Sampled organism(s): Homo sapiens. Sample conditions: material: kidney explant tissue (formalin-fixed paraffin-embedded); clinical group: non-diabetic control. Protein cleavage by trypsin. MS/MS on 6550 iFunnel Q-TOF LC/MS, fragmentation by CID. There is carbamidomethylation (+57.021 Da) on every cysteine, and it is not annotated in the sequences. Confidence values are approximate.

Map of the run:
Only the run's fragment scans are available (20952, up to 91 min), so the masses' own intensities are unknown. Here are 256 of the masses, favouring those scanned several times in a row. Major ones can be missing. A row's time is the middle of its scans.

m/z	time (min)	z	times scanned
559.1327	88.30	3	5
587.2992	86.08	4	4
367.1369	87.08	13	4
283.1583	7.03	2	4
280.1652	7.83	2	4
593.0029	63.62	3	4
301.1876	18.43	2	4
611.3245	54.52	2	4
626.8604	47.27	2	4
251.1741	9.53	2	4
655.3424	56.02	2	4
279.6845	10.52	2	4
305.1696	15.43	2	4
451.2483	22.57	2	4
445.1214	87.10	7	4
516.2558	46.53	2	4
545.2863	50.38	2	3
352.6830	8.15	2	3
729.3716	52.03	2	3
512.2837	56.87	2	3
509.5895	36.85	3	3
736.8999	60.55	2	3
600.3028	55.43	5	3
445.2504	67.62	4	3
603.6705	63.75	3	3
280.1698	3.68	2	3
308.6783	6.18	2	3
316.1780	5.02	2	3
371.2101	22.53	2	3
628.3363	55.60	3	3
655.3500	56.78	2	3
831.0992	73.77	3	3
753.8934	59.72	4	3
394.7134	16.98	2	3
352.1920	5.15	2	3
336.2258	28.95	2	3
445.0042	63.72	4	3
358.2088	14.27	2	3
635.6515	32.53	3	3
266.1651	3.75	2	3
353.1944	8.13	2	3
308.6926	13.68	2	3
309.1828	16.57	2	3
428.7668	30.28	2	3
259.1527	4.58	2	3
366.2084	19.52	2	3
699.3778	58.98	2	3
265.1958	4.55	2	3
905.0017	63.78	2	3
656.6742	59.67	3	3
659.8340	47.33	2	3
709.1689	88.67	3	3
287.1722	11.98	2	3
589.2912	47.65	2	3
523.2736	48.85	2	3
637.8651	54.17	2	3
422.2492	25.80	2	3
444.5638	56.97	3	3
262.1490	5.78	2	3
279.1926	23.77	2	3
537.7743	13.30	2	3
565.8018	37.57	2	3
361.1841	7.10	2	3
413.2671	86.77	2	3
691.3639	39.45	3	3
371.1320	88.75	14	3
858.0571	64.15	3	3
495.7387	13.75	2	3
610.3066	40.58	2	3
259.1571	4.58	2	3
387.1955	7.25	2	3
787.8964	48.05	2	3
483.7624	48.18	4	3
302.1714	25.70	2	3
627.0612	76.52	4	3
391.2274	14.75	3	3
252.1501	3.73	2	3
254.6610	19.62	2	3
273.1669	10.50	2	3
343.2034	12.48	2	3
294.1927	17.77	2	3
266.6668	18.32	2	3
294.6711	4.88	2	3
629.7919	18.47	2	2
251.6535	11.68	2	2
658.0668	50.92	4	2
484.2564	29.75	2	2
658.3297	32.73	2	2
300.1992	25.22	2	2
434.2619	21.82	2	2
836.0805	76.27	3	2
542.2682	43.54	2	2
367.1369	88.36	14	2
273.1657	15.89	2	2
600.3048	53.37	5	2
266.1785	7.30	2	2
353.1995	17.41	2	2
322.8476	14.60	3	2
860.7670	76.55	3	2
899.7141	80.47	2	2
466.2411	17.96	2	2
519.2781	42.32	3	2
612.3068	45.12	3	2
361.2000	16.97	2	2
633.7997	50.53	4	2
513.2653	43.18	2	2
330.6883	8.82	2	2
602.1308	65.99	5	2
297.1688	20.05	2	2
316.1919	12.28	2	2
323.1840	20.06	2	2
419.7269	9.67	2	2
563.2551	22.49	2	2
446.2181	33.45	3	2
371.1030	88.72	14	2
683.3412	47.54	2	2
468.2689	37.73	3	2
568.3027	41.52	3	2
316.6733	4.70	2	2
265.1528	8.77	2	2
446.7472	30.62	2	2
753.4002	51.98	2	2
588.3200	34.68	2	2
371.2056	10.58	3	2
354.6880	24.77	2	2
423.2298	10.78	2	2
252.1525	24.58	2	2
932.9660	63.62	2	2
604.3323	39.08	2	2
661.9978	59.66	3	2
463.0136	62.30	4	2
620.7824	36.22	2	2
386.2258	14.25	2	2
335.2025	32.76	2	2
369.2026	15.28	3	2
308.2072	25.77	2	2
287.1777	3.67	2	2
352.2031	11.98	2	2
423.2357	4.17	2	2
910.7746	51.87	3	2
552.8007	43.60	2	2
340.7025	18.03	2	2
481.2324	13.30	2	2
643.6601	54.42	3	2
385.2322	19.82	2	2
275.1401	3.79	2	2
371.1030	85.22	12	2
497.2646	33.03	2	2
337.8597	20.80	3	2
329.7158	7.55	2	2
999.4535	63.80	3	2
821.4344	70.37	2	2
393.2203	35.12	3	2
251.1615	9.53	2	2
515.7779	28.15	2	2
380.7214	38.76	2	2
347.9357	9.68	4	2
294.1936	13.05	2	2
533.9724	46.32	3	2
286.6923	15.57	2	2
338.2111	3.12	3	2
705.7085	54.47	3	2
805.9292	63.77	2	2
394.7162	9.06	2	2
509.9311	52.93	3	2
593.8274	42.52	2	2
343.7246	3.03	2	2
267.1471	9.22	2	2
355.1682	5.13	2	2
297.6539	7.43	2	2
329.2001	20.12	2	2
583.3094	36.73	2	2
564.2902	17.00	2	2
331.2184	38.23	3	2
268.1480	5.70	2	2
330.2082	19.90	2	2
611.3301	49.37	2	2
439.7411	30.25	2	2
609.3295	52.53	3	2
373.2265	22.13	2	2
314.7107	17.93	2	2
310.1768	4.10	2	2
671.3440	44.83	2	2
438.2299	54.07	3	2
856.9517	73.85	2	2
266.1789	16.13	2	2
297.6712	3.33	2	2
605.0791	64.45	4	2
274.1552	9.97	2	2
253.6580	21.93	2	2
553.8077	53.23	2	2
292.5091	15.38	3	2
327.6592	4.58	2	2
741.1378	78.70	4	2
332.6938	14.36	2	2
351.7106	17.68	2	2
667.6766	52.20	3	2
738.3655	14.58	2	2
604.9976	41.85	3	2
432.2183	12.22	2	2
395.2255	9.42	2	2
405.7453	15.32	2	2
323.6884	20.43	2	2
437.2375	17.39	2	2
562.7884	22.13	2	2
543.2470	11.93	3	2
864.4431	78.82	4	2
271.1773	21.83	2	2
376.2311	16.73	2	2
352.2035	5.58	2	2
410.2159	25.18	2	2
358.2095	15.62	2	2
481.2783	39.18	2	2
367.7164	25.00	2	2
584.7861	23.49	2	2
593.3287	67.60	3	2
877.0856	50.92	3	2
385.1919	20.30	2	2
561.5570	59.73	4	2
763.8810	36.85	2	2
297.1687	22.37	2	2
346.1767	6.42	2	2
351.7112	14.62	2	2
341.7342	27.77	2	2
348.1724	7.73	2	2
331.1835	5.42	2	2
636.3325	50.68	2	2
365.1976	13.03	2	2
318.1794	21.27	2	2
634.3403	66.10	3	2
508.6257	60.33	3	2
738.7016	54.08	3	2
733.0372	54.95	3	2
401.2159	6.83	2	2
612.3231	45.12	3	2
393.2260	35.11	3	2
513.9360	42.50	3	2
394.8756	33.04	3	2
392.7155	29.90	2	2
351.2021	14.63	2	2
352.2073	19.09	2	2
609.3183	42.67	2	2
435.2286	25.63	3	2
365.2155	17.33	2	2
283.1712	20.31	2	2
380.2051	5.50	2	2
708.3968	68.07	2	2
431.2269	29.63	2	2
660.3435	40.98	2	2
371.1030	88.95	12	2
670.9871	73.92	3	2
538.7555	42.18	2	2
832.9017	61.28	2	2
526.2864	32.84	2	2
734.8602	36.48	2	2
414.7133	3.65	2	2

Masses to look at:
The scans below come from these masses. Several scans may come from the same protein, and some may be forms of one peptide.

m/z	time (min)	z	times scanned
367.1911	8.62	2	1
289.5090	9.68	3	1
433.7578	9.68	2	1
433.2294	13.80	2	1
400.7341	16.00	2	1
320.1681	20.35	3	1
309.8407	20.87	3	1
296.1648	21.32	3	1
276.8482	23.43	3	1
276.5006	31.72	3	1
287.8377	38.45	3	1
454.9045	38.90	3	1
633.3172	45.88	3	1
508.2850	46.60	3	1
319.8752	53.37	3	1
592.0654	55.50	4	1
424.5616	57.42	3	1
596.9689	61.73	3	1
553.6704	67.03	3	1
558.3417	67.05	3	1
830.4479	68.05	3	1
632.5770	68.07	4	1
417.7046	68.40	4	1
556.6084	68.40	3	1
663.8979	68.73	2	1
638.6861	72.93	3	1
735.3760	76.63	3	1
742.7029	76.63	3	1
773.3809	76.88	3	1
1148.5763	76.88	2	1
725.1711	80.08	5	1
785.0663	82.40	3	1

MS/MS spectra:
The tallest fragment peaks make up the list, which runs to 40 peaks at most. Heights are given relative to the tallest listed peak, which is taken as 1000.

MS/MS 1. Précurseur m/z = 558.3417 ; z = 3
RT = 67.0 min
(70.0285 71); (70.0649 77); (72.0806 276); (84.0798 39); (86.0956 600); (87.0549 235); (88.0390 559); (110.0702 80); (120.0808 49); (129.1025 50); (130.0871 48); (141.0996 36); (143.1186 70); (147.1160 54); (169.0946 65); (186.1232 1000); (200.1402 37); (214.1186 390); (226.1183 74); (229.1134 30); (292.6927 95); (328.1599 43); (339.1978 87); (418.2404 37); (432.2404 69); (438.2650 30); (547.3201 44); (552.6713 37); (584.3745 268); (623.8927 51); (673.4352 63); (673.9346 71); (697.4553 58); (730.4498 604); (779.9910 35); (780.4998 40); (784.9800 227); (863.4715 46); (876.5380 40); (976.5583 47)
Shortlist:
* NVNVFK(me)FIIPQIVK: probable, 85%
Protein: L-lactate dehydrogenase B chain (LDHB, P07195)
Peak assignments: 70.06 P immonium, 72.08 V immonium, 84.08 K-NH3 immonium, 86.10 L/I immonium, 87.05 a1, 120.08 F immonium, 129.10 y1-H2O, 130.09 y1-NH3, 186.12 a2, 214.12 b2, 226.12 internal PQ, 292.69 y5²⁺, 328.16 b3, 432.24 b7²⁺, 552.67 prec-NH3³⁺, 584.37 y5, 623.89 y10²⁺, 673.44 y11²⁺, 673.93 y11²⁺+i, 697.46 y6, 730.45 y12²⁺, 779.99 y13²⁺, 780.50 y13²⁺+i, 863.47 b7, 976.56 b8

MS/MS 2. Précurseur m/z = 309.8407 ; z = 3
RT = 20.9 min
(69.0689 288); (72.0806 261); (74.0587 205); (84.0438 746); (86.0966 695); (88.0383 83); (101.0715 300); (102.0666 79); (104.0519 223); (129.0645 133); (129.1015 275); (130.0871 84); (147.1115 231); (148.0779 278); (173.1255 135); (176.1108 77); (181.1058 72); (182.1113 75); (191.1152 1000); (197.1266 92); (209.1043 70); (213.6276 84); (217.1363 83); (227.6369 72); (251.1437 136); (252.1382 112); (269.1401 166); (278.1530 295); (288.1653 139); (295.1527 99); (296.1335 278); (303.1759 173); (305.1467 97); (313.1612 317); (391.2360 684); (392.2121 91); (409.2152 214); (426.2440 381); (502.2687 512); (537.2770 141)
Shortlist:
* AHSIQIMK: secure, 99%
Protein: Large ribosomal subunit protein eL20 (RPL18A, Q02543)
Peak assignments: 74.06 y1²⁺, 84.04 Q-NH3 immonium, 86.10 L/I immonium, 101.07 Q immonium, 104.05 M immonium, 129.10 y1-H2O, 130.09 y1-NH3, 147.11 y1, 181.11 a2, 209.10 b2, 269.14 b5²⁺, 278.15 y2, 296.13 b3, 391.24 y3, 409.22 b4, 502.27 y4-NH3, 537.28 b5

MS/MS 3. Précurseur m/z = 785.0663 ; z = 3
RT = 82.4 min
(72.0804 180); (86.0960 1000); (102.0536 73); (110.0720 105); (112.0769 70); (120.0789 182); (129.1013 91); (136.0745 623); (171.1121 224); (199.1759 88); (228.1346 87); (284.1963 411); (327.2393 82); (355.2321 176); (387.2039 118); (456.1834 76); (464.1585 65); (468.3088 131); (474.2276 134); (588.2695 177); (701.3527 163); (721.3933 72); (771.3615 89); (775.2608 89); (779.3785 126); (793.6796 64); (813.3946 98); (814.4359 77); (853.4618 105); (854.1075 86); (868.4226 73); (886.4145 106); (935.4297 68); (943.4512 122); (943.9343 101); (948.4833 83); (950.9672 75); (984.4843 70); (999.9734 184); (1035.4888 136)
Shortlist:
* LGLALNFSVFYYEILNSPDR with a sodium ion in place of a proton (+21.982 Da) (unlocalised): probable, 90%
Protein: 14-3-3 protein epsilon (YWHAE, P62258)
Peak assignments: 72.08 V immonium, 86.10 L/I immonium, 120.08 F immonium, 136.07 Y immonium, 171.11 b2, 228.13 internal LN, 284.20 b3, 327.24 a4, 355.23 b4, 468.31 b5, 474.23 y4, 588.27 y5, 701.35 y6, 779.38 prec-NH3³⁺, 814.44 y7, 886.41 y14²⁺, 999.97 y16²⁺, 1035.49 y17²⁺

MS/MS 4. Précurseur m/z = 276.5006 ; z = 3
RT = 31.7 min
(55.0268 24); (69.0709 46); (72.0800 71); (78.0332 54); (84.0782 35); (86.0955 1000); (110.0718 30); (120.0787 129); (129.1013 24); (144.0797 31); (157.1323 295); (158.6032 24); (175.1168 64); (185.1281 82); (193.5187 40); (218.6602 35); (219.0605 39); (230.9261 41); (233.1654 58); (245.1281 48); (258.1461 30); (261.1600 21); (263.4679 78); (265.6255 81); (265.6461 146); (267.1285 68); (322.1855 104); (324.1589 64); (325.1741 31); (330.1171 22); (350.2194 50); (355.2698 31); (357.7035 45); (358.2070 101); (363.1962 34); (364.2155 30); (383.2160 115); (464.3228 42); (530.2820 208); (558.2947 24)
Shortlist:
* LALFAHR: secure, 99%
Protein: Vacuolar protein sorting-associated protein 35 (VPS35, Q96QK1)
Peak assignments: 86.10 L/I immonium, 110.07 H immonium, 120.08 F immonium, 157.13 a2, 175.12 y1, 185.13 b2, 233.17 internal LF-CO, 261.16 internal LF, 265.65 y4²⁺, 322.19 y5²⁺, 357.70 y6²⁺, 383.22 y3, 530.28 y4

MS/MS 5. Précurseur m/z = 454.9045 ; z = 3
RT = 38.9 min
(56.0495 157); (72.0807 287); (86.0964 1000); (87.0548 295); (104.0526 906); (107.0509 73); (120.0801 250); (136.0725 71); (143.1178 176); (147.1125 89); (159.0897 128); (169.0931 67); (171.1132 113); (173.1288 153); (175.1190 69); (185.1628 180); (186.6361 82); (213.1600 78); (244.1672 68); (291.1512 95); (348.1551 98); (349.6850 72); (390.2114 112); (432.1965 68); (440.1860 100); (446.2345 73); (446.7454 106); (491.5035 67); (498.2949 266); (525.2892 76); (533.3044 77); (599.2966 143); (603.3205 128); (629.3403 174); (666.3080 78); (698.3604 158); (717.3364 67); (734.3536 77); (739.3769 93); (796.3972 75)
Shortlist:
* RLDLMMNVNTR: secure, 99%
Protein: Hydroxysteroid dehydrogenase-like protein 2 (HSDL2, Q6YN16)
Peak assignments: 72.08 V immonium, 86.10 L/I immonium, 87.05 N immonium, 104.05 M immonium, 175.12 y1, 390.21 y3, 498.29 b4, 603.32 y5, 629.34 b5, 717.34 y6-NH3, 734.35 y6

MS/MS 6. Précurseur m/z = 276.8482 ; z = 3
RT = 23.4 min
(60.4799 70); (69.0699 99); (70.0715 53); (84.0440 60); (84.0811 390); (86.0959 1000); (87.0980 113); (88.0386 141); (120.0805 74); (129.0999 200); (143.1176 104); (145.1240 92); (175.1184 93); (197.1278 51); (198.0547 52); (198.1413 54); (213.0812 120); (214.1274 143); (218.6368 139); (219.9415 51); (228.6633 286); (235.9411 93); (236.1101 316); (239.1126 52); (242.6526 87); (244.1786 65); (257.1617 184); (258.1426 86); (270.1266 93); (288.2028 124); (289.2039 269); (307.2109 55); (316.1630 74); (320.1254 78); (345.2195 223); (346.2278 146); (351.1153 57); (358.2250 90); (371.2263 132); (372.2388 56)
Shortlist:
* LKEIGRI: uncertain, 60%
Peak assignments: 84.04 E-H2O immonium, 84.08 K-NH3 immonium, 86.10 L/I immonium, 87.10 L/I immonium+i, 288.20 y2, 345.22 y3, 358.23 y6²⁺, 371.23 b3

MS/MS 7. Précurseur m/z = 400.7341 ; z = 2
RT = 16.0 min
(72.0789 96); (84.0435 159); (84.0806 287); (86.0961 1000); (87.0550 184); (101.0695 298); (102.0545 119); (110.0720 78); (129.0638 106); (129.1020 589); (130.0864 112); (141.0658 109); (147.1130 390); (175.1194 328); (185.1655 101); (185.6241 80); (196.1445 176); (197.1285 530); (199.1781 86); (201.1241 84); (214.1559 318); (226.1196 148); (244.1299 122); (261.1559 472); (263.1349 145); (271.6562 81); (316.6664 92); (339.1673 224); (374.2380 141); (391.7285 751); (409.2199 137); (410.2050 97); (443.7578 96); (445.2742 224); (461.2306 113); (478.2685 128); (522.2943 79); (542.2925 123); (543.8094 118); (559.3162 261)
Shortlist:
* QLNALNK: secure, 99%
Protein: Aldo-keto reductase family 1 member A1 (AKR1A1, P14550) (or a close relative)
Peak assignments: 84.04 Q-NH3 immonium, 84.08 K-NH3 immonium, 86.10 L/I immonium, 87.06 N immonium, 101.07 a1, 129.10 y1-H2O, 130.09 y1-NH3, 147.11 y1, 214.16 a2, 244.13 y2-NH3, 261.16 y2, 339.17 b3-NH3, 374.24 y3, 391.73 prec-H2O²⁺, 409.22 b4-H2O, 410.21 b4-NH3, 445.27 y4, 522.29 b5-H2O, 542.29 y5-NH3, 559.32 y5

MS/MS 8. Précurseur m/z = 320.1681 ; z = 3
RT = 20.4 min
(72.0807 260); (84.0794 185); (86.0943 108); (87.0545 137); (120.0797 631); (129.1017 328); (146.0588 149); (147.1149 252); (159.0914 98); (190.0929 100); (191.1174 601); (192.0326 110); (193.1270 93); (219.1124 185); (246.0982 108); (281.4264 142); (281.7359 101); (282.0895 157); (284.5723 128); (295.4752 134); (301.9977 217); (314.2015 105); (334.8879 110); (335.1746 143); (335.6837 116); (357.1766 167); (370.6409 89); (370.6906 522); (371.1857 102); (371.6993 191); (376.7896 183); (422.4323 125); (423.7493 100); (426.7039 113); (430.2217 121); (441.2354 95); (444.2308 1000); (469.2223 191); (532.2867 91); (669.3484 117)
Shortlist:
* AFAHAQWK: secure, 99%
Protein: UDP-glucuronosyltransferase 1A9 (UGT1A9, O60656)
Peak assignments: 84.08 K-NH3 immonium, 120.08 F immonium, 129.10 y1-H2O, 147.11 y1, 159.09 W immonium, 191.12 a2, 219.11 b2, 335.17 y5²⁺, 370.69 y6²⁺, 444.23 y7²⁺, 532.29 y4, 669.35 y5

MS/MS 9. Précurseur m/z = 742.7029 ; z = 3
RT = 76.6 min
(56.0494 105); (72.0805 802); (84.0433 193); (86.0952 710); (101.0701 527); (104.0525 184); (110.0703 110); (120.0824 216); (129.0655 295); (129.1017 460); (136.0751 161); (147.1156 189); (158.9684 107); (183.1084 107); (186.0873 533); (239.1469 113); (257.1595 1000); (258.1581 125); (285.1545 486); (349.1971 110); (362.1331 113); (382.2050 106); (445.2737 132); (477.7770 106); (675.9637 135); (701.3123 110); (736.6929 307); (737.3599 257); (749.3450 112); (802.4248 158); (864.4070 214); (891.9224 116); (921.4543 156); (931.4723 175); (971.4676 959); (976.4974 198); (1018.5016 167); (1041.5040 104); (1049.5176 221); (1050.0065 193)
Shortlist:
* GAGVTLNVLEMTSEDLENALK with a sodium ion in place of a proton (+21.982 Da); the site is not settled: probable, 90%
Protein: UDP-glucuronosyltransferase 1A9 (UGT1A9, O60656) (or a close relative)
Peak assignments: 72.08 V immonium, 84.04 E-H2O immonium, 86.10 L/I immonium, 101.07 a2, 104.05 M immonium, 129.07 b2, 129.10 y1-H2O, 147.12 y1, 186.09 b3, 257.16 a4, 285.15 b4, 445.27 y4, 701.31 y12²⁺, 736.69 prec-H2O³⁺, 749.35 y13-NH3²⁺, 802.42 y7, 864.41 y15²⁺, 931.47 y8, 971.47 y17²⁺, 976.50 b10, 1018.50 y9, 1049.52 y19²⁺

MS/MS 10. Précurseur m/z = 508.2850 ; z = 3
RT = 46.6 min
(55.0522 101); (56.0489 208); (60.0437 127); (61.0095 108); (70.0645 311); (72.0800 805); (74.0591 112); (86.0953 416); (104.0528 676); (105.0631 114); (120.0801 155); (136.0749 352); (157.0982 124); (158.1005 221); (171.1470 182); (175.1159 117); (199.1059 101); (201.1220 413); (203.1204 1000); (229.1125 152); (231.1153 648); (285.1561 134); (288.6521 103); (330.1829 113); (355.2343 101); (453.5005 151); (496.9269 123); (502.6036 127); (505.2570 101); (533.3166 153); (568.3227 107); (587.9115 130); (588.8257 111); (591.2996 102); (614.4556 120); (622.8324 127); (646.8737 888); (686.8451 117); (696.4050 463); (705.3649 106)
Shortlist: no peptide assigned

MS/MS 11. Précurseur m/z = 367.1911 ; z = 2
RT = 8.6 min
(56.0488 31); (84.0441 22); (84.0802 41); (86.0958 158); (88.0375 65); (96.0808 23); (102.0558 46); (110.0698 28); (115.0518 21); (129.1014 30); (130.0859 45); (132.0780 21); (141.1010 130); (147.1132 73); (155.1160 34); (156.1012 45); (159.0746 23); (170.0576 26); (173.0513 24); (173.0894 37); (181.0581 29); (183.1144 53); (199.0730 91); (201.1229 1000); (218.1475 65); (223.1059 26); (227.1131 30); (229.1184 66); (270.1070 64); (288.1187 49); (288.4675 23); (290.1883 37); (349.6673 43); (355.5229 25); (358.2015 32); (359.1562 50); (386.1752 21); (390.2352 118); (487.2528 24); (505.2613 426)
Shortlist:
* DIDTAAK: probable, 95%
Protein: ATP synthase F(0) complex subunit C1, mitochondrial (ATP5MC1, P05496) (or a close relative)
Peak assignments: 84.08 K-NH3 immonium, 86.10 L/I immonium, 129.10 y1-H2O, 130.09 y1-NH3, 147.11 y1, 201.12 a2, 218.15 y2, 229.12 b2, 270.11 internal DTA-H2O, 288.12 internal DTA, 359.16 internal DTAA, 390.24 y4, 487.25 y5-H2O, 505.26 y5

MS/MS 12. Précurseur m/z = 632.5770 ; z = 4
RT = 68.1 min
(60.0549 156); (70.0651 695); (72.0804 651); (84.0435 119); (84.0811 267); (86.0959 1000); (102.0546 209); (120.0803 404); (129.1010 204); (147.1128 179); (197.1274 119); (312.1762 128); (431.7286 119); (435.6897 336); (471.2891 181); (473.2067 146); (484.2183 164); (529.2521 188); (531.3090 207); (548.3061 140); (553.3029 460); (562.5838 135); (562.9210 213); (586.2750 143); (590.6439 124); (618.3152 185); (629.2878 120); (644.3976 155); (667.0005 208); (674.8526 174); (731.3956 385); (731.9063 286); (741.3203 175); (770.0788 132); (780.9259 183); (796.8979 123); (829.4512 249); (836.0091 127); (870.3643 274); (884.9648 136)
Shortlist:
* AWRDPDEPVLLEEPVVLALAEK with a potassium ion in place of a proton (+37.956 Da); the site is not settled: uncertain, 40%
Protein: Aldo-keto reductase family 1 member A1 (AKR1A1, P14550), if the peptide is right
Peak assignments: 70.07 P immonium, 72.08 V immonium, 84.04 E-H2O immonium, 84.08 K-NH3 immonium, 86.10 L/I immonium, 102.05 E immonium, 129.10 y1-H2O, 147.11 y1, 197.13 internal PV, 435.69 b7²⁺, 484.22 b8²⁺, 529.25 b4, 531.31 y5, 618.32 y11²⁺, 644.40 y6, 674.85 y12²⁺, 731.40 y13²⁺, 741.32 b6, 780.93 y14²⁺, 829.45 y15²⁺, 870.36 b7, 884.96 y16-H2O²⁺

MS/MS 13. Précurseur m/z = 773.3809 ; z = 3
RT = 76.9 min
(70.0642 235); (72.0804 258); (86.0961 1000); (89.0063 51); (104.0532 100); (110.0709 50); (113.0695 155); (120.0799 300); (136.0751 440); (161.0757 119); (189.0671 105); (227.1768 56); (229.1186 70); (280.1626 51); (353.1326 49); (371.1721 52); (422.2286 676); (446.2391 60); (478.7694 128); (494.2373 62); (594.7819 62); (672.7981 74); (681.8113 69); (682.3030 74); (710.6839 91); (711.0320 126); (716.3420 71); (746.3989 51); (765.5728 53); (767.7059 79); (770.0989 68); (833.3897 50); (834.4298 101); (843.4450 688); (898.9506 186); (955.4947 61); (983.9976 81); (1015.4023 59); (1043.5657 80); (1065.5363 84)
Shortlist:
* GMYGIENEVFLSLPCILNAR with a sodium ion in place of a proton (+21.982 Da); the site is not settled: probable, 90%
Protein: L-lactate dehydrogenase B chain (LDHB, P07195)
Peak assignments: 70.06 P immonium, 72.08 V immonium, 86.10 L/I immonium, 104.05 M immonium, 120.08 F immonium, 136.08 Y immonium, 161.08 a2, 189.07 b2, 227.18 internal IL, 371.17 internal LPC, 422.23 y7²⁺, 478.77 y8²⁺, 746.40 y6, 767.71 prec-NH3³⁺, 834.43 y14²⁺, 843.45 y7, 898.95 y15²⁺, 955.49 y16²⁺, 984.00 y17²⁺, 1043.57 y9, 1065.54 y18²⁺

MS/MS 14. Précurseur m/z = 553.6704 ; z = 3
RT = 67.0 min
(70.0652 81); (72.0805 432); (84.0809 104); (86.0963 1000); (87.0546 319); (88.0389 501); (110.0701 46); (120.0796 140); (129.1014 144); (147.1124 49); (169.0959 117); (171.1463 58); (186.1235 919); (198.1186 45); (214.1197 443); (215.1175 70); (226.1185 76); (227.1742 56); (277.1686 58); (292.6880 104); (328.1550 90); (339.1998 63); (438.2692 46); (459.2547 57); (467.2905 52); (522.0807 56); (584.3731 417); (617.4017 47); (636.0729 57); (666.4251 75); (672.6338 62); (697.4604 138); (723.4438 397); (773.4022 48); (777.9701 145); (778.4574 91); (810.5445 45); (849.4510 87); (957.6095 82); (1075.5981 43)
Relative to scan 1, this peptide measures about 14.01 Da lighter. Shared peaks include scan 1's b2, b3, y5, y5²⁺ and y6. Moved by the same mass, divided by the ion's charge: that scan's b7 to 849.45, y11²⁺ to 666.43, y12²⁺ to 723.44.
Shortlist:
* NVNVFKFIIPQIVK: secure, 99%
Protein: L-lactate dehydrogenase B chain (LDHB, P07195)
Peak assignments: 70.07 P immonium, 72.08 V immonium, 84.08 K-NH3 immonium, 86.10 L/I immonium, 87.05 a1, 120.08 F immonium, 129.10 y1-H2O, 147.11 y1, 186.12 a2, 214.12 b2, 226.12 internal PQ, 227.17 internal II, 292.69 y5²⁺, 328.16 b3, 339.20 internal IPQ, 438.27 internal PQIV, 584.37 y5, 666.43 y11²⁺, 697.46 y6, 723.44 y12²⁺, 810.54 y7, 849.45 b7, 957.61 y8

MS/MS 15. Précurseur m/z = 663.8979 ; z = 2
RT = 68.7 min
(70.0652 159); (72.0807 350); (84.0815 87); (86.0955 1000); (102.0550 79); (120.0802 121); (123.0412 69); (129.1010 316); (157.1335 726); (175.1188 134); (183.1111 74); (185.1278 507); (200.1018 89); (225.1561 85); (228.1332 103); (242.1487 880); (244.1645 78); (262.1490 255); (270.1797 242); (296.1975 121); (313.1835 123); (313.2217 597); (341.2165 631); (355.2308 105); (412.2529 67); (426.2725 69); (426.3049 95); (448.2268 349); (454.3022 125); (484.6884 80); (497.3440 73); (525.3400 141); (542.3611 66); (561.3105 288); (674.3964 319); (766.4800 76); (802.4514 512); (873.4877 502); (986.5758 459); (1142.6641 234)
Shortlist:
* ALGVLAQLIWSR: secure, 99%
Protein: Citrate synthase, mitochondrial (CS, O75390)
Peak assignments: 72.08 V immonium, 86.10 L/I immonium, 157.13 a2, 175.12 y1, 185.13 b2, 200.10 internal AQ, 242.15 b3, 262.15 y2, 270.18 internal LGV, 313.18 internal LAQ, 313.22 a4, 341.22 b4, 355.23 internal QLI, 412.25 internal VLAQ, 426.27 internal LAQL, 426.30 a5, 448.23 y3, 454.30 b5, 497.34 a6, 525.34 b6, 561.31 y4, 674.40 y5, 766.48 b8, 802.45 y6, 873.49 y7, 986.58 y8, 1142.66 y10

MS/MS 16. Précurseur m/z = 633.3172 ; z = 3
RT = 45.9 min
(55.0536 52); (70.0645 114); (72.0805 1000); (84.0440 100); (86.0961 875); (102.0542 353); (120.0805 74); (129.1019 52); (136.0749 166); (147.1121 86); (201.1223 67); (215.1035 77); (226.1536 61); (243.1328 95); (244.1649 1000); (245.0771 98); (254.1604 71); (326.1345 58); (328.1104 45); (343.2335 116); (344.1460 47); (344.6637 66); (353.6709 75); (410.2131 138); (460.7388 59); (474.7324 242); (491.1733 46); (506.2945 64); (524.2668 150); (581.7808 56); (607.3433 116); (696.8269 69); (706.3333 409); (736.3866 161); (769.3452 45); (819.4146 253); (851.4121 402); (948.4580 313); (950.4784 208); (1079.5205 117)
Shortlist:
* LAVTSYTDIADLMDAGNK: uncertain, 40%
Protein: Kinesin-like protein KIF1B (KIF1B, O60333), if the peptide is right
Peak assignments: 72.08 V immonium, 86.10 L/I immonium, 129.10 y1-H2O, 136.07 Y immonium, 147.11 y1, 524.27 y10²⁺, 581.78 y11²⁺, 736.39 b7, 851.41 b8

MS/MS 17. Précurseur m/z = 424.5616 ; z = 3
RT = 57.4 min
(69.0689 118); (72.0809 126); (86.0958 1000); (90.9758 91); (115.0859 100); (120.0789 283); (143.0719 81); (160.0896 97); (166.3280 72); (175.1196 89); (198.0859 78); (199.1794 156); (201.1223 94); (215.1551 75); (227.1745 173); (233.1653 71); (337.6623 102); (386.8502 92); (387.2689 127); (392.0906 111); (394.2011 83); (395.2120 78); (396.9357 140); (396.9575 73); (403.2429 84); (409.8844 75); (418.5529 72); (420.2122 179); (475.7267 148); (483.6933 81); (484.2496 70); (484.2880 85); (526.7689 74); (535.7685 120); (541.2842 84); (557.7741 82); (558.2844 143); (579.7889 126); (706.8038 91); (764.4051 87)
Shortlist: unidentified

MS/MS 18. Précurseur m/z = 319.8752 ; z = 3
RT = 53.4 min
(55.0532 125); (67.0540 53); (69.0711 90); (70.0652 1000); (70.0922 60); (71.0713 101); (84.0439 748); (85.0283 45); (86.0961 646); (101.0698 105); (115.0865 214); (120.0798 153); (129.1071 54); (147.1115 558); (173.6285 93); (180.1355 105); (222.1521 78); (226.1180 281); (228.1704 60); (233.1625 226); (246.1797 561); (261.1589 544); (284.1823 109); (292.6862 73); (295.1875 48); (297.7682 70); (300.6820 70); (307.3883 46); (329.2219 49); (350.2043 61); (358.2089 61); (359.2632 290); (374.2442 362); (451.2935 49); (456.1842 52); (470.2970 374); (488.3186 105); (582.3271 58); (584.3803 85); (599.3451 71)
Against scan 14, the neutral mass is about 701.39 Da lighter. Recurring here: that scan's y1, y5 and y5²⁺.
Shortlist:
* FIIPQIVK: secure, 98%
Protein: L-lactate dehydrogenase B chain (LDHB, P07195)
Peak assignments: 70.07 P immonium, 84.04 Q-NH3 immonium, 86.10 L/I immonium, 101.07 Q immonium, 120.08 F immonium, 147.11 y1, 180.14 y3²⁺, 226.12 internal PQ, 228.17 y2-H2O, 233.16 a2, 246.18 y2, 261.16 b2, 284.18 y5-NH3²⁺, 292.69 y5²⁺, 359.26 y3, 374.24 b3, 470.30 y4-NH3, 582.33 b5-NH3, 584.38 y5, 599.35 b5

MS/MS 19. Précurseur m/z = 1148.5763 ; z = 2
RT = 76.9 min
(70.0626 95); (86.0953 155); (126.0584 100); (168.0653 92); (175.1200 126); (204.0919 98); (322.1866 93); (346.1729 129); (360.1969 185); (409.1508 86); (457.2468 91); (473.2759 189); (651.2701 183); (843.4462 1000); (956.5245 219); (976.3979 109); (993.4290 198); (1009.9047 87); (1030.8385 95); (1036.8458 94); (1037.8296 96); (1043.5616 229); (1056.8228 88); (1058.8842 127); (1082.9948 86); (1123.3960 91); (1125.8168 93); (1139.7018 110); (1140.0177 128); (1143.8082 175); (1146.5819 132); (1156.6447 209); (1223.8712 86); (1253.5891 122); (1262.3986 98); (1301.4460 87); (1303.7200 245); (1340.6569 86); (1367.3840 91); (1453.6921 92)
Shortlist:
* GMYGIENEVFLSLPCILNAR: secure, 99%
Protein: L-lactate dehydrogenase B chain (LDHB, P07195)
Peak assignments: 70.06 P immonium, 86.10 L/I immonium, 175.12 y1, 360.20 y3, 409.15 b4, 473.28 y4, 651.27 b6, 843.45 y7, 956.52 y8, 976.40 b9-NH3, 993.43 b9, 1043.56 y9, 1156.64 y10, 1253.59 b11, 1303.72 y11, 1453.69 b13

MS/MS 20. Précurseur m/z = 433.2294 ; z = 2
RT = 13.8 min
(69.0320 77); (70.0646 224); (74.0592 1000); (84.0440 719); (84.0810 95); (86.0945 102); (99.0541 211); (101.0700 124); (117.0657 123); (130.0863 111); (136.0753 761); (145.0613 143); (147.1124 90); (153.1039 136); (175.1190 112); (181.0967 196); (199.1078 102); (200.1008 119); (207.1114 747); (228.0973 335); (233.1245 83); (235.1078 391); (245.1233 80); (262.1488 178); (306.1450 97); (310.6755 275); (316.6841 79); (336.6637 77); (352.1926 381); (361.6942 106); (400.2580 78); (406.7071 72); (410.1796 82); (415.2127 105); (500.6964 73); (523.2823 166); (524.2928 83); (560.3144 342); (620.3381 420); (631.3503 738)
Shortlist:
* AYAQGISR: outside chance, 35%
Protein: Citrate synthase, mitochondrial (CS, O75390), if the peptide is right
Peak assignments: 84.04 Q-NH3 immonium, 86.09 L/I immonium, 101.07 Q immonium, 136.08 Y immonium, 175.12 y1, 207.11 a2, 235.11 b2, 245.12 y2-NH3, 262.15 y2, 306.15 b3, 560.31 y5, 631.35 y6

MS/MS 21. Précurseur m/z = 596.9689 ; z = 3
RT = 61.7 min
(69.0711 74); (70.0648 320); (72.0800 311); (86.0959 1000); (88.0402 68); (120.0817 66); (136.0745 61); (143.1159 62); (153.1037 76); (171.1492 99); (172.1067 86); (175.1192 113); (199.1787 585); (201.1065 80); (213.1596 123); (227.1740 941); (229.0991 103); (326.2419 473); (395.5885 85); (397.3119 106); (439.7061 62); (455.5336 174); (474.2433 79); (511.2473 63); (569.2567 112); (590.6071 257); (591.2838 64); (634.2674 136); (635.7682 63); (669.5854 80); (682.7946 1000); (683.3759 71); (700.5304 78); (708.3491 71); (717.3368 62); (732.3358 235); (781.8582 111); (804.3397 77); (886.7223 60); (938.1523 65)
Shortlist:
* LLVVPMDGSHWFTMR: probable, 90%
Protein: UDP-glucuronosyltransferase 1A9 (UGT1A9, O60656)
Peak assignments: 70.06 P immonium, 72.08 V immonium, 86.10 L/I immonium, 88.04 D immonium, 120.08 F immonium, 175.12 y1, 199.18 a2, 201.11 internal PM-CO, 213.16 internal LV, 227.17 b2, 229.10 internal PM, 326.24 b3, 591.28 prec-NH3³⁺, 634.27 y10²⁺, 682.79 y11²⁺, 732.34 y12²⁺, 781.86 y13²⁺

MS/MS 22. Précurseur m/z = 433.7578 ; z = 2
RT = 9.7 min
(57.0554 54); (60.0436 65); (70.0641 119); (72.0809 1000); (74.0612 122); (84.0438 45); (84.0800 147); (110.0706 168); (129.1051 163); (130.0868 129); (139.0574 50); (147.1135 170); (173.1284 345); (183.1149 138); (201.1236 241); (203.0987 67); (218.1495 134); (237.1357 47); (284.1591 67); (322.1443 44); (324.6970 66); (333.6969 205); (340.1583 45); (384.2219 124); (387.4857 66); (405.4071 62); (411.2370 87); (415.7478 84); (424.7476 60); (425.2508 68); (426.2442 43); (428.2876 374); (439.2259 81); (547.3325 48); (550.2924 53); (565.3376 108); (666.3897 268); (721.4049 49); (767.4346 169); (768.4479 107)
Shortlist:
* VTTHPLAK: secure, 99%
Protein: Parkinson disease protein 7 (PARK7, Q99497)
Peak assignments: 70.06 P immonium, 72.08 V immonium, 84.08 K-NH3 immonium, 110.07 H immonium, 130.09 y1-NH3, 147.11 y1, 173.13 a2, 183.11 b2-H2O, 201.12 b2, 218.15 y2, 284.16 b3-H2O, 324.70 y6-H2O²⁺, 333.70 y6²⁺, 340.16 internal TTH, 384.22 y7²⁺, 424.75 prec-H2O²⁺, 425.25 prec-NH3²⁺, 428.29 y4, 439.23 b4, 565.34 y5, 666.39 y6, 767.43 y7

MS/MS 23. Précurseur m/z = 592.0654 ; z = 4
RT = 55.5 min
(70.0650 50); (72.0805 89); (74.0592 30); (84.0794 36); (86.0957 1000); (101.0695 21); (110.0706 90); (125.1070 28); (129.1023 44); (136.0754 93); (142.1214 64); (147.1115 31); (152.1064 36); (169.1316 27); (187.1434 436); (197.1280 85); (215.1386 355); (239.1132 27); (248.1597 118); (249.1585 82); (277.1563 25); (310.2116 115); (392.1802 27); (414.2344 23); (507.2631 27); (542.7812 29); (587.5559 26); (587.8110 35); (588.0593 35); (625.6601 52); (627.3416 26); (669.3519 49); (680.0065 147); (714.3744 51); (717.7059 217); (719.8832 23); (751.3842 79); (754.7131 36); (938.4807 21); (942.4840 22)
Shortlist:
* LTLYDIAHTPGVAADLSHIETK: secure, 99%
Protein: Malate dehydrogenase, mitochondrial (MDH2, P40926)
Peak assignments: 70.07 P immonium, 72.08 V immonium, 74.06 y1²⁺, 84.08 K-NH3 immonium, 86.10 L/I immonium, 110.07 H immonium, 129.10 y1-H2O, 136.08 Y immonium, 147.11 y1, 187.14 a2, 197.13 b2-H2O, 215.14 b2, 239.11 internal HT, 248.16 y2, 310.21 b3-H2O, 392.18 internal LYD, 414.23 y7²⁺, 507.26 y9²⁺, 542.78 y10²⁺, 587.56 prec-H2O⁴⁺, 587.81 prec-NH3⁴⁺, 588.06 prec-NH3⁴⁺+i, 625.66 y18³⁺, 627.34 y5, 669.35 y13²⁺, 680.01 y19³⁺, 714.37 y6, 717.71 y20³⁺, 719.88 y14²⁺, 751.38 y21³⁺, 938.48 b18²⁺, 942.48 y8

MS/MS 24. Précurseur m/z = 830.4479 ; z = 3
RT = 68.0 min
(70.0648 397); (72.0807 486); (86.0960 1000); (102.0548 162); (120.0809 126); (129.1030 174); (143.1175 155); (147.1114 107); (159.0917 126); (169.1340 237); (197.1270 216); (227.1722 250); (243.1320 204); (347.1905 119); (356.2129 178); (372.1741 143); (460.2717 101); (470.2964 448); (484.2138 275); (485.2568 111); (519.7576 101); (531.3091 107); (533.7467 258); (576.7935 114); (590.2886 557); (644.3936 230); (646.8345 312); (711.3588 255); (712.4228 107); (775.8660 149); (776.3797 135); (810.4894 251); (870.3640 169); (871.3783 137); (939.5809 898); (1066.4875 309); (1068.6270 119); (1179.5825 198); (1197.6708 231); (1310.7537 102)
Shortlist:
* AWRDPDEPVLLEEPVVLALAEK: secure, 99%
Protein: Aldo-keto reductase family 1 member A1 (AKR1A1, P14550)
Peak assignments: 70.06 P immonium, 72.08 V immonium, 86.10 L/I immonium, 102.05 E immonium, 129.10 y1-H2O, 147.11 y1, 159.09 W immonium, 169.13 internal PV-CO, 197.13 internal PV, 227.17 internal LL, 243.13 internal LE, 347.19 y3, 356.21 internal LLE, 372.17 internal LEE, 460.27 y4, 470.30 y9²⁺, 484.21 b8²⁺, 485.26 internal LLEE, 531.31 y5, 533.75 b9²⁺, 590.29 b10²⁺, 644.39 y6, 646.83 b11²⁺, 711.36 b12²⁺, 712.42 y13²⁺, 775.87 b13²⁺, 810.49 y15²⁺, 870.36 b7, 939.58 y9, 1066.49 b9, 1068.63 y10, 1179.58 b10, 1197.67 y11, 1310.75 y12

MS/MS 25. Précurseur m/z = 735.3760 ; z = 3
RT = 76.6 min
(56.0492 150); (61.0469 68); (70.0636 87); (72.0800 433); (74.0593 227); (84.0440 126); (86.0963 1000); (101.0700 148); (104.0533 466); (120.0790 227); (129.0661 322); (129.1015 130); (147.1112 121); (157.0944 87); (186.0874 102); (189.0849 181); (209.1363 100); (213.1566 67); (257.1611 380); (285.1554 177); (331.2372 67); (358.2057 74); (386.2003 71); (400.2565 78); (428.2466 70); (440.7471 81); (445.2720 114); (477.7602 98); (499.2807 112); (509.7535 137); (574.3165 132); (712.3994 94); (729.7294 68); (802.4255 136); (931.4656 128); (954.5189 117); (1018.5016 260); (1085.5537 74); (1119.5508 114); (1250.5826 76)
Compared with scan 9, this peptide measures about 21.98 Da lighter. Shared peaks include scan 9's b2, b3, b4, y1, y4, y7, y8 and y9. Moved by the same mass: scan 9's b10 to 954.52.
Shortlist:
* GAGVTLNVLEMTSEDLENALK: secure, 99%
Protein: UDP-glucuronosyltransferase 1A9 (UGT1A9, O60656) (or a close relative)
Peak assignments: 72.08 V immonium, 74.06 y1²⁺, 84.04 E-H2O immonium, 86.10 L/I immonium, 101.07 a2, 104.05 M immonium, 129.07 b2, 129.10 y1-H2O, 147.11 y1, 157.09 internal GV, 186.09 b3, 189.08 internal TS, 213.16 internal VL, 257.16 a4, 285.16 b4, 331.24 y3, 358.21 a5, 386.20 b5, 428.25 y4-NH3, 445.27 y4, 499.28 b6, 509.75 y9²⁺, 574.32 y5, 712.40 b8, 802.43 y7, 931.47 y8, 954.52 b10, 1018.50 y9, 1085.55 b11, 1119.55 y10, 1250.58 y11

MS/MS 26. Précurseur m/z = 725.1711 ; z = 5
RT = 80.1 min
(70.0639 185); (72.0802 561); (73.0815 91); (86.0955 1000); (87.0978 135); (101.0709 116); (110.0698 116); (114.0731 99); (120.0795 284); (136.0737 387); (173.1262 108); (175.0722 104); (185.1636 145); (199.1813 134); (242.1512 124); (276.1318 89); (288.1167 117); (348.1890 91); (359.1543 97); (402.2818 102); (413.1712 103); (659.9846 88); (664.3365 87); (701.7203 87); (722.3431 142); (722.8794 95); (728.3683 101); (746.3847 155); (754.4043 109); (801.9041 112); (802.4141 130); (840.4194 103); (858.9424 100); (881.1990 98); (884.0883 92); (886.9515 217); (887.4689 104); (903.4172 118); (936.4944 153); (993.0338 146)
Shortlist:
* FQSAAIGALQEASEAYLVGLFED(me)TNLCAIHAK(me)R: outside chance, 15%
* FQSAAIGALQEASEAYLVGLFE(me)DTNLCAIHAK(me)R: outside chance, 15%
* FQSAAIGALQEASEAYLVGLFEDTNLCAIHAK(me)R(me): outside chance, 5%
These differ only in where the modification sits.
Protein: Histone H3.3 (H3-3A, P84243), if the peptide is right
Peak assignments, taking the likeliest candidate: 72.08 V immonium, 86.10 L/I immonium, 87.10 L/I immonium+i, 101.07 Q immonium, 110.07 H immonium, 120.08 F immonium, 136.07 Y immonium, 242.15 internal LQ, 276.13 b2, 288.12 internal EAS, 348.19 internal AYL, 359.15 internal ASEA, 728.37 y12²⁺, 746.38 b8, 801.90 y13²⁺, 886.95 y15²⁺, 936.49 y16²⁺, 993.03 y17²⁺

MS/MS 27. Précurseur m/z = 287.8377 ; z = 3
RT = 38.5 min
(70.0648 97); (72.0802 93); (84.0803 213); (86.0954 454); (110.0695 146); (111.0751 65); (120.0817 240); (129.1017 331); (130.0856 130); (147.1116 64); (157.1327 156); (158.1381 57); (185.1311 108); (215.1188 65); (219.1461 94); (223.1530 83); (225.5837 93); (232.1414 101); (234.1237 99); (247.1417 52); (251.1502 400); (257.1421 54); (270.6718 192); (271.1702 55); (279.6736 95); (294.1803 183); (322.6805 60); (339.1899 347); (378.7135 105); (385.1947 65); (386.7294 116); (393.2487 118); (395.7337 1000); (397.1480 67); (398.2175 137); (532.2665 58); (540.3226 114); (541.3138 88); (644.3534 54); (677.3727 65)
Shortlist:
* ALHFVFK: secure, 99%
Protein: Glyoxalase domain-containing protein 4 (GLOD4, Q9HC38)
Peak assignments: 72.08 V immonium, 84.08 K-NH3 immonium, 86.10 L/I immonium, 110.07 H immonium, 120.08 F immonium, 129.10 y1-H2O, 130.09 y1-NH3, 147.11 y1, 157.13 a2, 185.13 b2, 223.15 internal LH-CO, 247.14 internal FV, 251.15 internal LH, 294.18 y2, 339.19 y5²⁺, 393.25 y3, 395.73 y6²⁺, 398.22 internal LHF, 540.32 y4, 677.37 y5

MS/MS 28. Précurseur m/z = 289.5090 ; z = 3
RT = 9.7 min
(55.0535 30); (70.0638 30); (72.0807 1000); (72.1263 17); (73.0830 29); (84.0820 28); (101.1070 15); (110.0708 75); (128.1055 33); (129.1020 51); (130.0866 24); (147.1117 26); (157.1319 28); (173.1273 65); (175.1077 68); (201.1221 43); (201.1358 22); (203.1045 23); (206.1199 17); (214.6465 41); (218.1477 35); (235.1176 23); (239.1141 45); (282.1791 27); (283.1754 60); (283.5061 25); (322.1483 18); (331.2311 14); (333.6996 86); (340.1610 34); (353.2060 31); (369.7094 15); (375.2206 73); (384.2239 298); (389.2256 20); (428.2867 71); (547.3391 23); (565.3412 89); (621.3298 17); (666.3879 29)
Same neutral mass as scan 22, in a different charge state and at about the same time. Recurring here: that scan's b2, y1, y2, y4, y5, y6, y6²⁺ and y7²⁺.
Shortlist:
* VTTHPLAK: secure, 99%
Protein: Parkinson disease protein 7 (PARK7, Q99497)
Peak assignments: 70.06 P immonium, 72.08 V immonium, 73.08 V immonium+i, 101.11 K immonium, 110.07 H immonium, 129.10 y1-H2O, 130.09 y1-NH3, 147.11 y1, 173.13 a2, 201.12 b2, 214.65 y4²⁺, 218.15 y2, 235.12 internal HP, 239.11 internal TH, 282.18 internal PLA, 283.18 y5²⁺, 283.51 prec-H2O³⁺, 322.15 internal TTH-H2O, 331.23 y3, 333.70 y6²⁺, 340.16 internal TTH, 375.22 y7-H2O²⁺, 384.22 y7²⁺, 428.29 y4, 565.34 y5, 666.39 y6

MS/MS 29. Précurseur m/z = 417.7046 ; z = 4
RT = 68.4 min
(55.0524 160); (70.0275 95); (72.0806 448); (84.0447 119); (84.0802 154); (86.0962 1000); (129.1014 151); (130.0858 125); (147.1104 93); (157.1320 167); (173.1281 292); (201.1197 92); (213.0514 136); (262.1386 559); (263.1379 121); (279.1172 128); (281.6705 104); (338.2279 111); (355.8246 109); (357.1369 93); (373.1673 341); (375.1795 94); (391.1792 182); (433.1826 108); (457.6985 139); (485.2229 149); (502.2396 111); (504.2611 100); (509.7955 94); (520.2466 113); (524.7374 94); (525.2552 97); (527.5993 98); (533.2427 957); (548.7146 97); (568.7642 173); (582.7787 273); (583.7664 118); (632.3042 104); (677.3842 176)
Shortlist:
* SLADELALVDVLEDK with a calcium ion in place of two protons (+37.947 Da); the site is not settled: uncertain, 40%
Protein: L-lactate dehydrogenase B chain (LDHB, P07195), if the peptide is right
Peak assignments: 72.08 V immonium, 84.04 E-H2O immonium, 84.08 K-NH3 immonium, 86.10 L/I immonium, 129.10 y1-H2O, 130.09 y1-NH3, 147.11 y1, 173.13 a2, 201.12 b2, 262.14 y2, 373.17 y3-H2O, 391.18 y3, 504.26 y4, 520.25 y9²⁺, 632.30 y11-H2O²⁺

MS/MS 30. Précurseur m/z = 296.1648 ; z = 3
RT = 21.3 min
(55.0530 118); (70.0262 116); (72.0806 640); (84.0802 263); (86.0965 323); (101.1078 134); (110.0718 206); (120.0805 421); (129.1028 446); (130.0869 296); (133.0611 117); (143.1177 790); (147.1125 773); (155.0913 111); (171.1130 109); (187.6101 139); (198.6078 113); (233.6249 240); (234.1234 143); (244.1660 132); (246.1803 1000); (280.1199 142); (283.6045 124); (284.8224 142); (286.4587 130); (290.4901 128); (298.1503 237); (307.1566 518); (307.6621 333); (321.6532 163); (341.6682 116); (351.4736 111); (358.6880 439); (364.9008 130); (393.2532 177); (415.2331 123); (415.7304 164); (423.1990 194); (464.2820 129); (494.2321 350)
Shortlist:
* GIHDAFVK: secure, 99%
Protein: Succinate-semialdehyde dehydrogenase, mitochondrial (ALDH5A1, P51649)
Peak assignments: 72.08 V immonium, 84.08 K-NH3 immonium, 86.10 L/I immonium, 101.11 K immonium, 110.07 H immonium, 120.08 F immonium, 129.10 y1-H2O, 130.09 y1-NH3, 143.12 a2, 147.11 y1, 171.11 b2, 246.18 y2, 290.49 prec-NH3³⁺, 358.69 y6²⁺, 393.25 y3, 415.23 y7²⁺, 423.20 b4, 464.28 y4, 494.23 b5

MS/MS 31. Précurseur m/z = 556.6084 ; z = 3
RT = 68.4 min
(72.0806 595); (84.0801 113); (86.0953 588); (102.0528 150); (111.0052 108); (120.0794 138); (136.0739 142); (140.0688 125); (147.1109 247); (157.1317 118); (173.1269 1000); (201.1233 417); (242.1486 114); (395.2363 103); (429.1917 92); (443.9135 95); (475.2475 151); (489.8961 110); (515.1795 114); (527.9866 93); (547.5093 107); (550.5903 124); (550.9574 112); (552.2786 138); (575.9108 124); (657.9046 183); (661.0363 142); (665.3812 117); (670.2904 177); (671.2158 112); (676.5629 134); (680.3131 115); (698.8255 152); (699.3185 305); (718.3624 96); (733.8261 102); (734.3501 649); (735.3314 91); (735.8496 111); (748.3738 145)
Shortlist: no peptide assigned

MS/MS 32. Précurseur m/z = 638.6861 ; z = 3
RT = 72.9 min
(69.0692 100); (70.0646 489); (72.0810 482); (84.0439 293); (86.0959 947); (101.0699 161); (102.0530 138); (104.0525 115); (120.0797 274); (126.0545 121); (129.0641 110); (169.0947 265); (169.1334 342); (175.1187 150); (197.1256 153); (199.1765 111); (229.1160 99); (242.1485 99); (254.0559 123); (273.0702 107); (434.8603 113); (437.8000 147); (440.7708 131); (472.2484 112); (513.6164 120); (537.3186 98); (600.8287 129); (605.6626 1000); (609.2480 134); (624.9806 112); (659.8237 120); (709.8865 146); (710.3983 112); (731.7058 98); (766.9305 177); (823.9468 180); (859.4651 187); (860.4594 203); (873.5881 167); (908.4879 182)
Shortlist: not identified

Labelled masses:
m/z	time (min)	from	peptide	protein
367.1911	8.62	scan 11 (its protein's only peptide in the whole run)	DIDTAAK	ATP5MC1 (or a close relative) (rests on one peptide)
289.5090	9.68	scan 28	VTTHPLAK	PARK7
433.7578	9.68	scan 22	VTTHPLAK	PARK7
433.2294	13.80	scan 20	AYAQGISR (only a guess)	CS, if the peptide is right
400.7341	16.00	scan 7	QLNALNK	AKR1A1 (or a close relative)
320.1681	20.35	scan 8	AFAHAQWK	UGT1A9
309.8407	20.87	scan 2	AHSIQIMK	RPL18A
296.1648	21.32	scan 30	GIHDAFVK	ALDH5A1
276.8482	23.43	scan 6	LKEIGRI (uncertain)	-
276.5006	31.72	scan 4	LALFAHR	VPS35
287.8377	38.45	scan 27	ALHFVFK	GLOD4
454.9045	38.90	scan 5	RLDLMMNVNTR	HSDL2
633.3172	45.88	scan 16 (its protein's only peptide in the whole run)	LAVTSYTDIADLMDAGNK (only a guess)	KIF1B, if the peptide is right (rests on one peptide)
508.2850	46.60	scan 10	not assigned	-
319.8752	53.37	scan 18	FIIPQIVK	LDHB
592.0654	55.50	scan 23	LTLYDIAHTPGVAADLSHIETK	MDH2
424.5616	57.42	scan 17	not assigned	-
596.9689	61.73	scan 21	LLVVPMDGSHWFTMR	UGT1A9
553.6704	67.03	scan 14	NVNVFKFIIPQIVK	LDHB
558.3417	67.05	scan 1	NVNVFK(me)FIIPQIVK	LDHB
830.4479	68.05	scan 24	AWRDPDEPVLLEEPVVLALAEK	AKR1A1
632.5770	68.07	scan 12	AWRDPDEPVLLEEPVVLALAEK with a potassium ion in place of a proton (+37.956 Da); the site is not settled (only a guess)	AKR1A1, if the peptide is right
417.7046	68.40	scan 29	SLADELALVDVLEDK with a calcium ion in place of two protons (+37.947 Da) (unlocalised) (only a guess)	LDHB, if the peptide is right
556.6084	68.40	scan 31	not assigned	-
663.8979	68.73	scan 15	ALGVLAQLIWSR	CS
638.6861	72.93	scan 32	not assigned	-
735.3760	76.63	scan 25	GAGVTLNVLEMTSEDLENALK	UGT1A9 (or a close relative)
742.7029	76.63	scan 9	GAGVTLNVLEMTSEDLENALK with a sodium ion in place of a proton (+21.982 Da) (unlocalised)	UGT1A9 (or a close relative)
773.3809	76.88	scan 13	GMYGIENEVFLSLPCILNAR and a sodium ion in place of a proton (+21.982 Da), position not fixed by the fragments	LDHB
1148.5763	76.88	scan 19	GMYGIENEVFLSLPCILNAR	LDHB
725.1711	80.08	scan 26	FQSAAIGALQEASEAYLVGLFED(me)TNLCAIHAK(me)R (only a guess)	H3-3A, if the peptide is right
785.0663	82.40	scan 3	LGLALNFSVFYYEILNSPDR and a sodium ion in place of a proton (+21.982 Da), position not fixed by the fragments	YWHAE

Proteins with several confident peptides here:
- Scans 1, 13, 14, 18 and 19: 3 peptides of L-lactate dehydrogenase B chain (LDHB, P07195). These scans cover residues 114-127 and 280-299 of its 334 residues. Scan 29 may belong here too.
- Scans 7 and 24: 2 peptides of Aldo-keto reductase family 1 member A1 (AKR1A1, P14550). These scans cover residues 219-240 and 288-294 of its 325 residues. 1 of the peptides could also come from a close relative. Scan 12 may belong here too.
- Scans 8, 9, 21 and 25: 3 peptides of UDP-glucuronosyltransferase 1A9 (UGT1A9, O60656). These scans cover residues 28-42, 92-99 and 405-425 of its 530 residues. 1 of the peptides could also come from a close relative.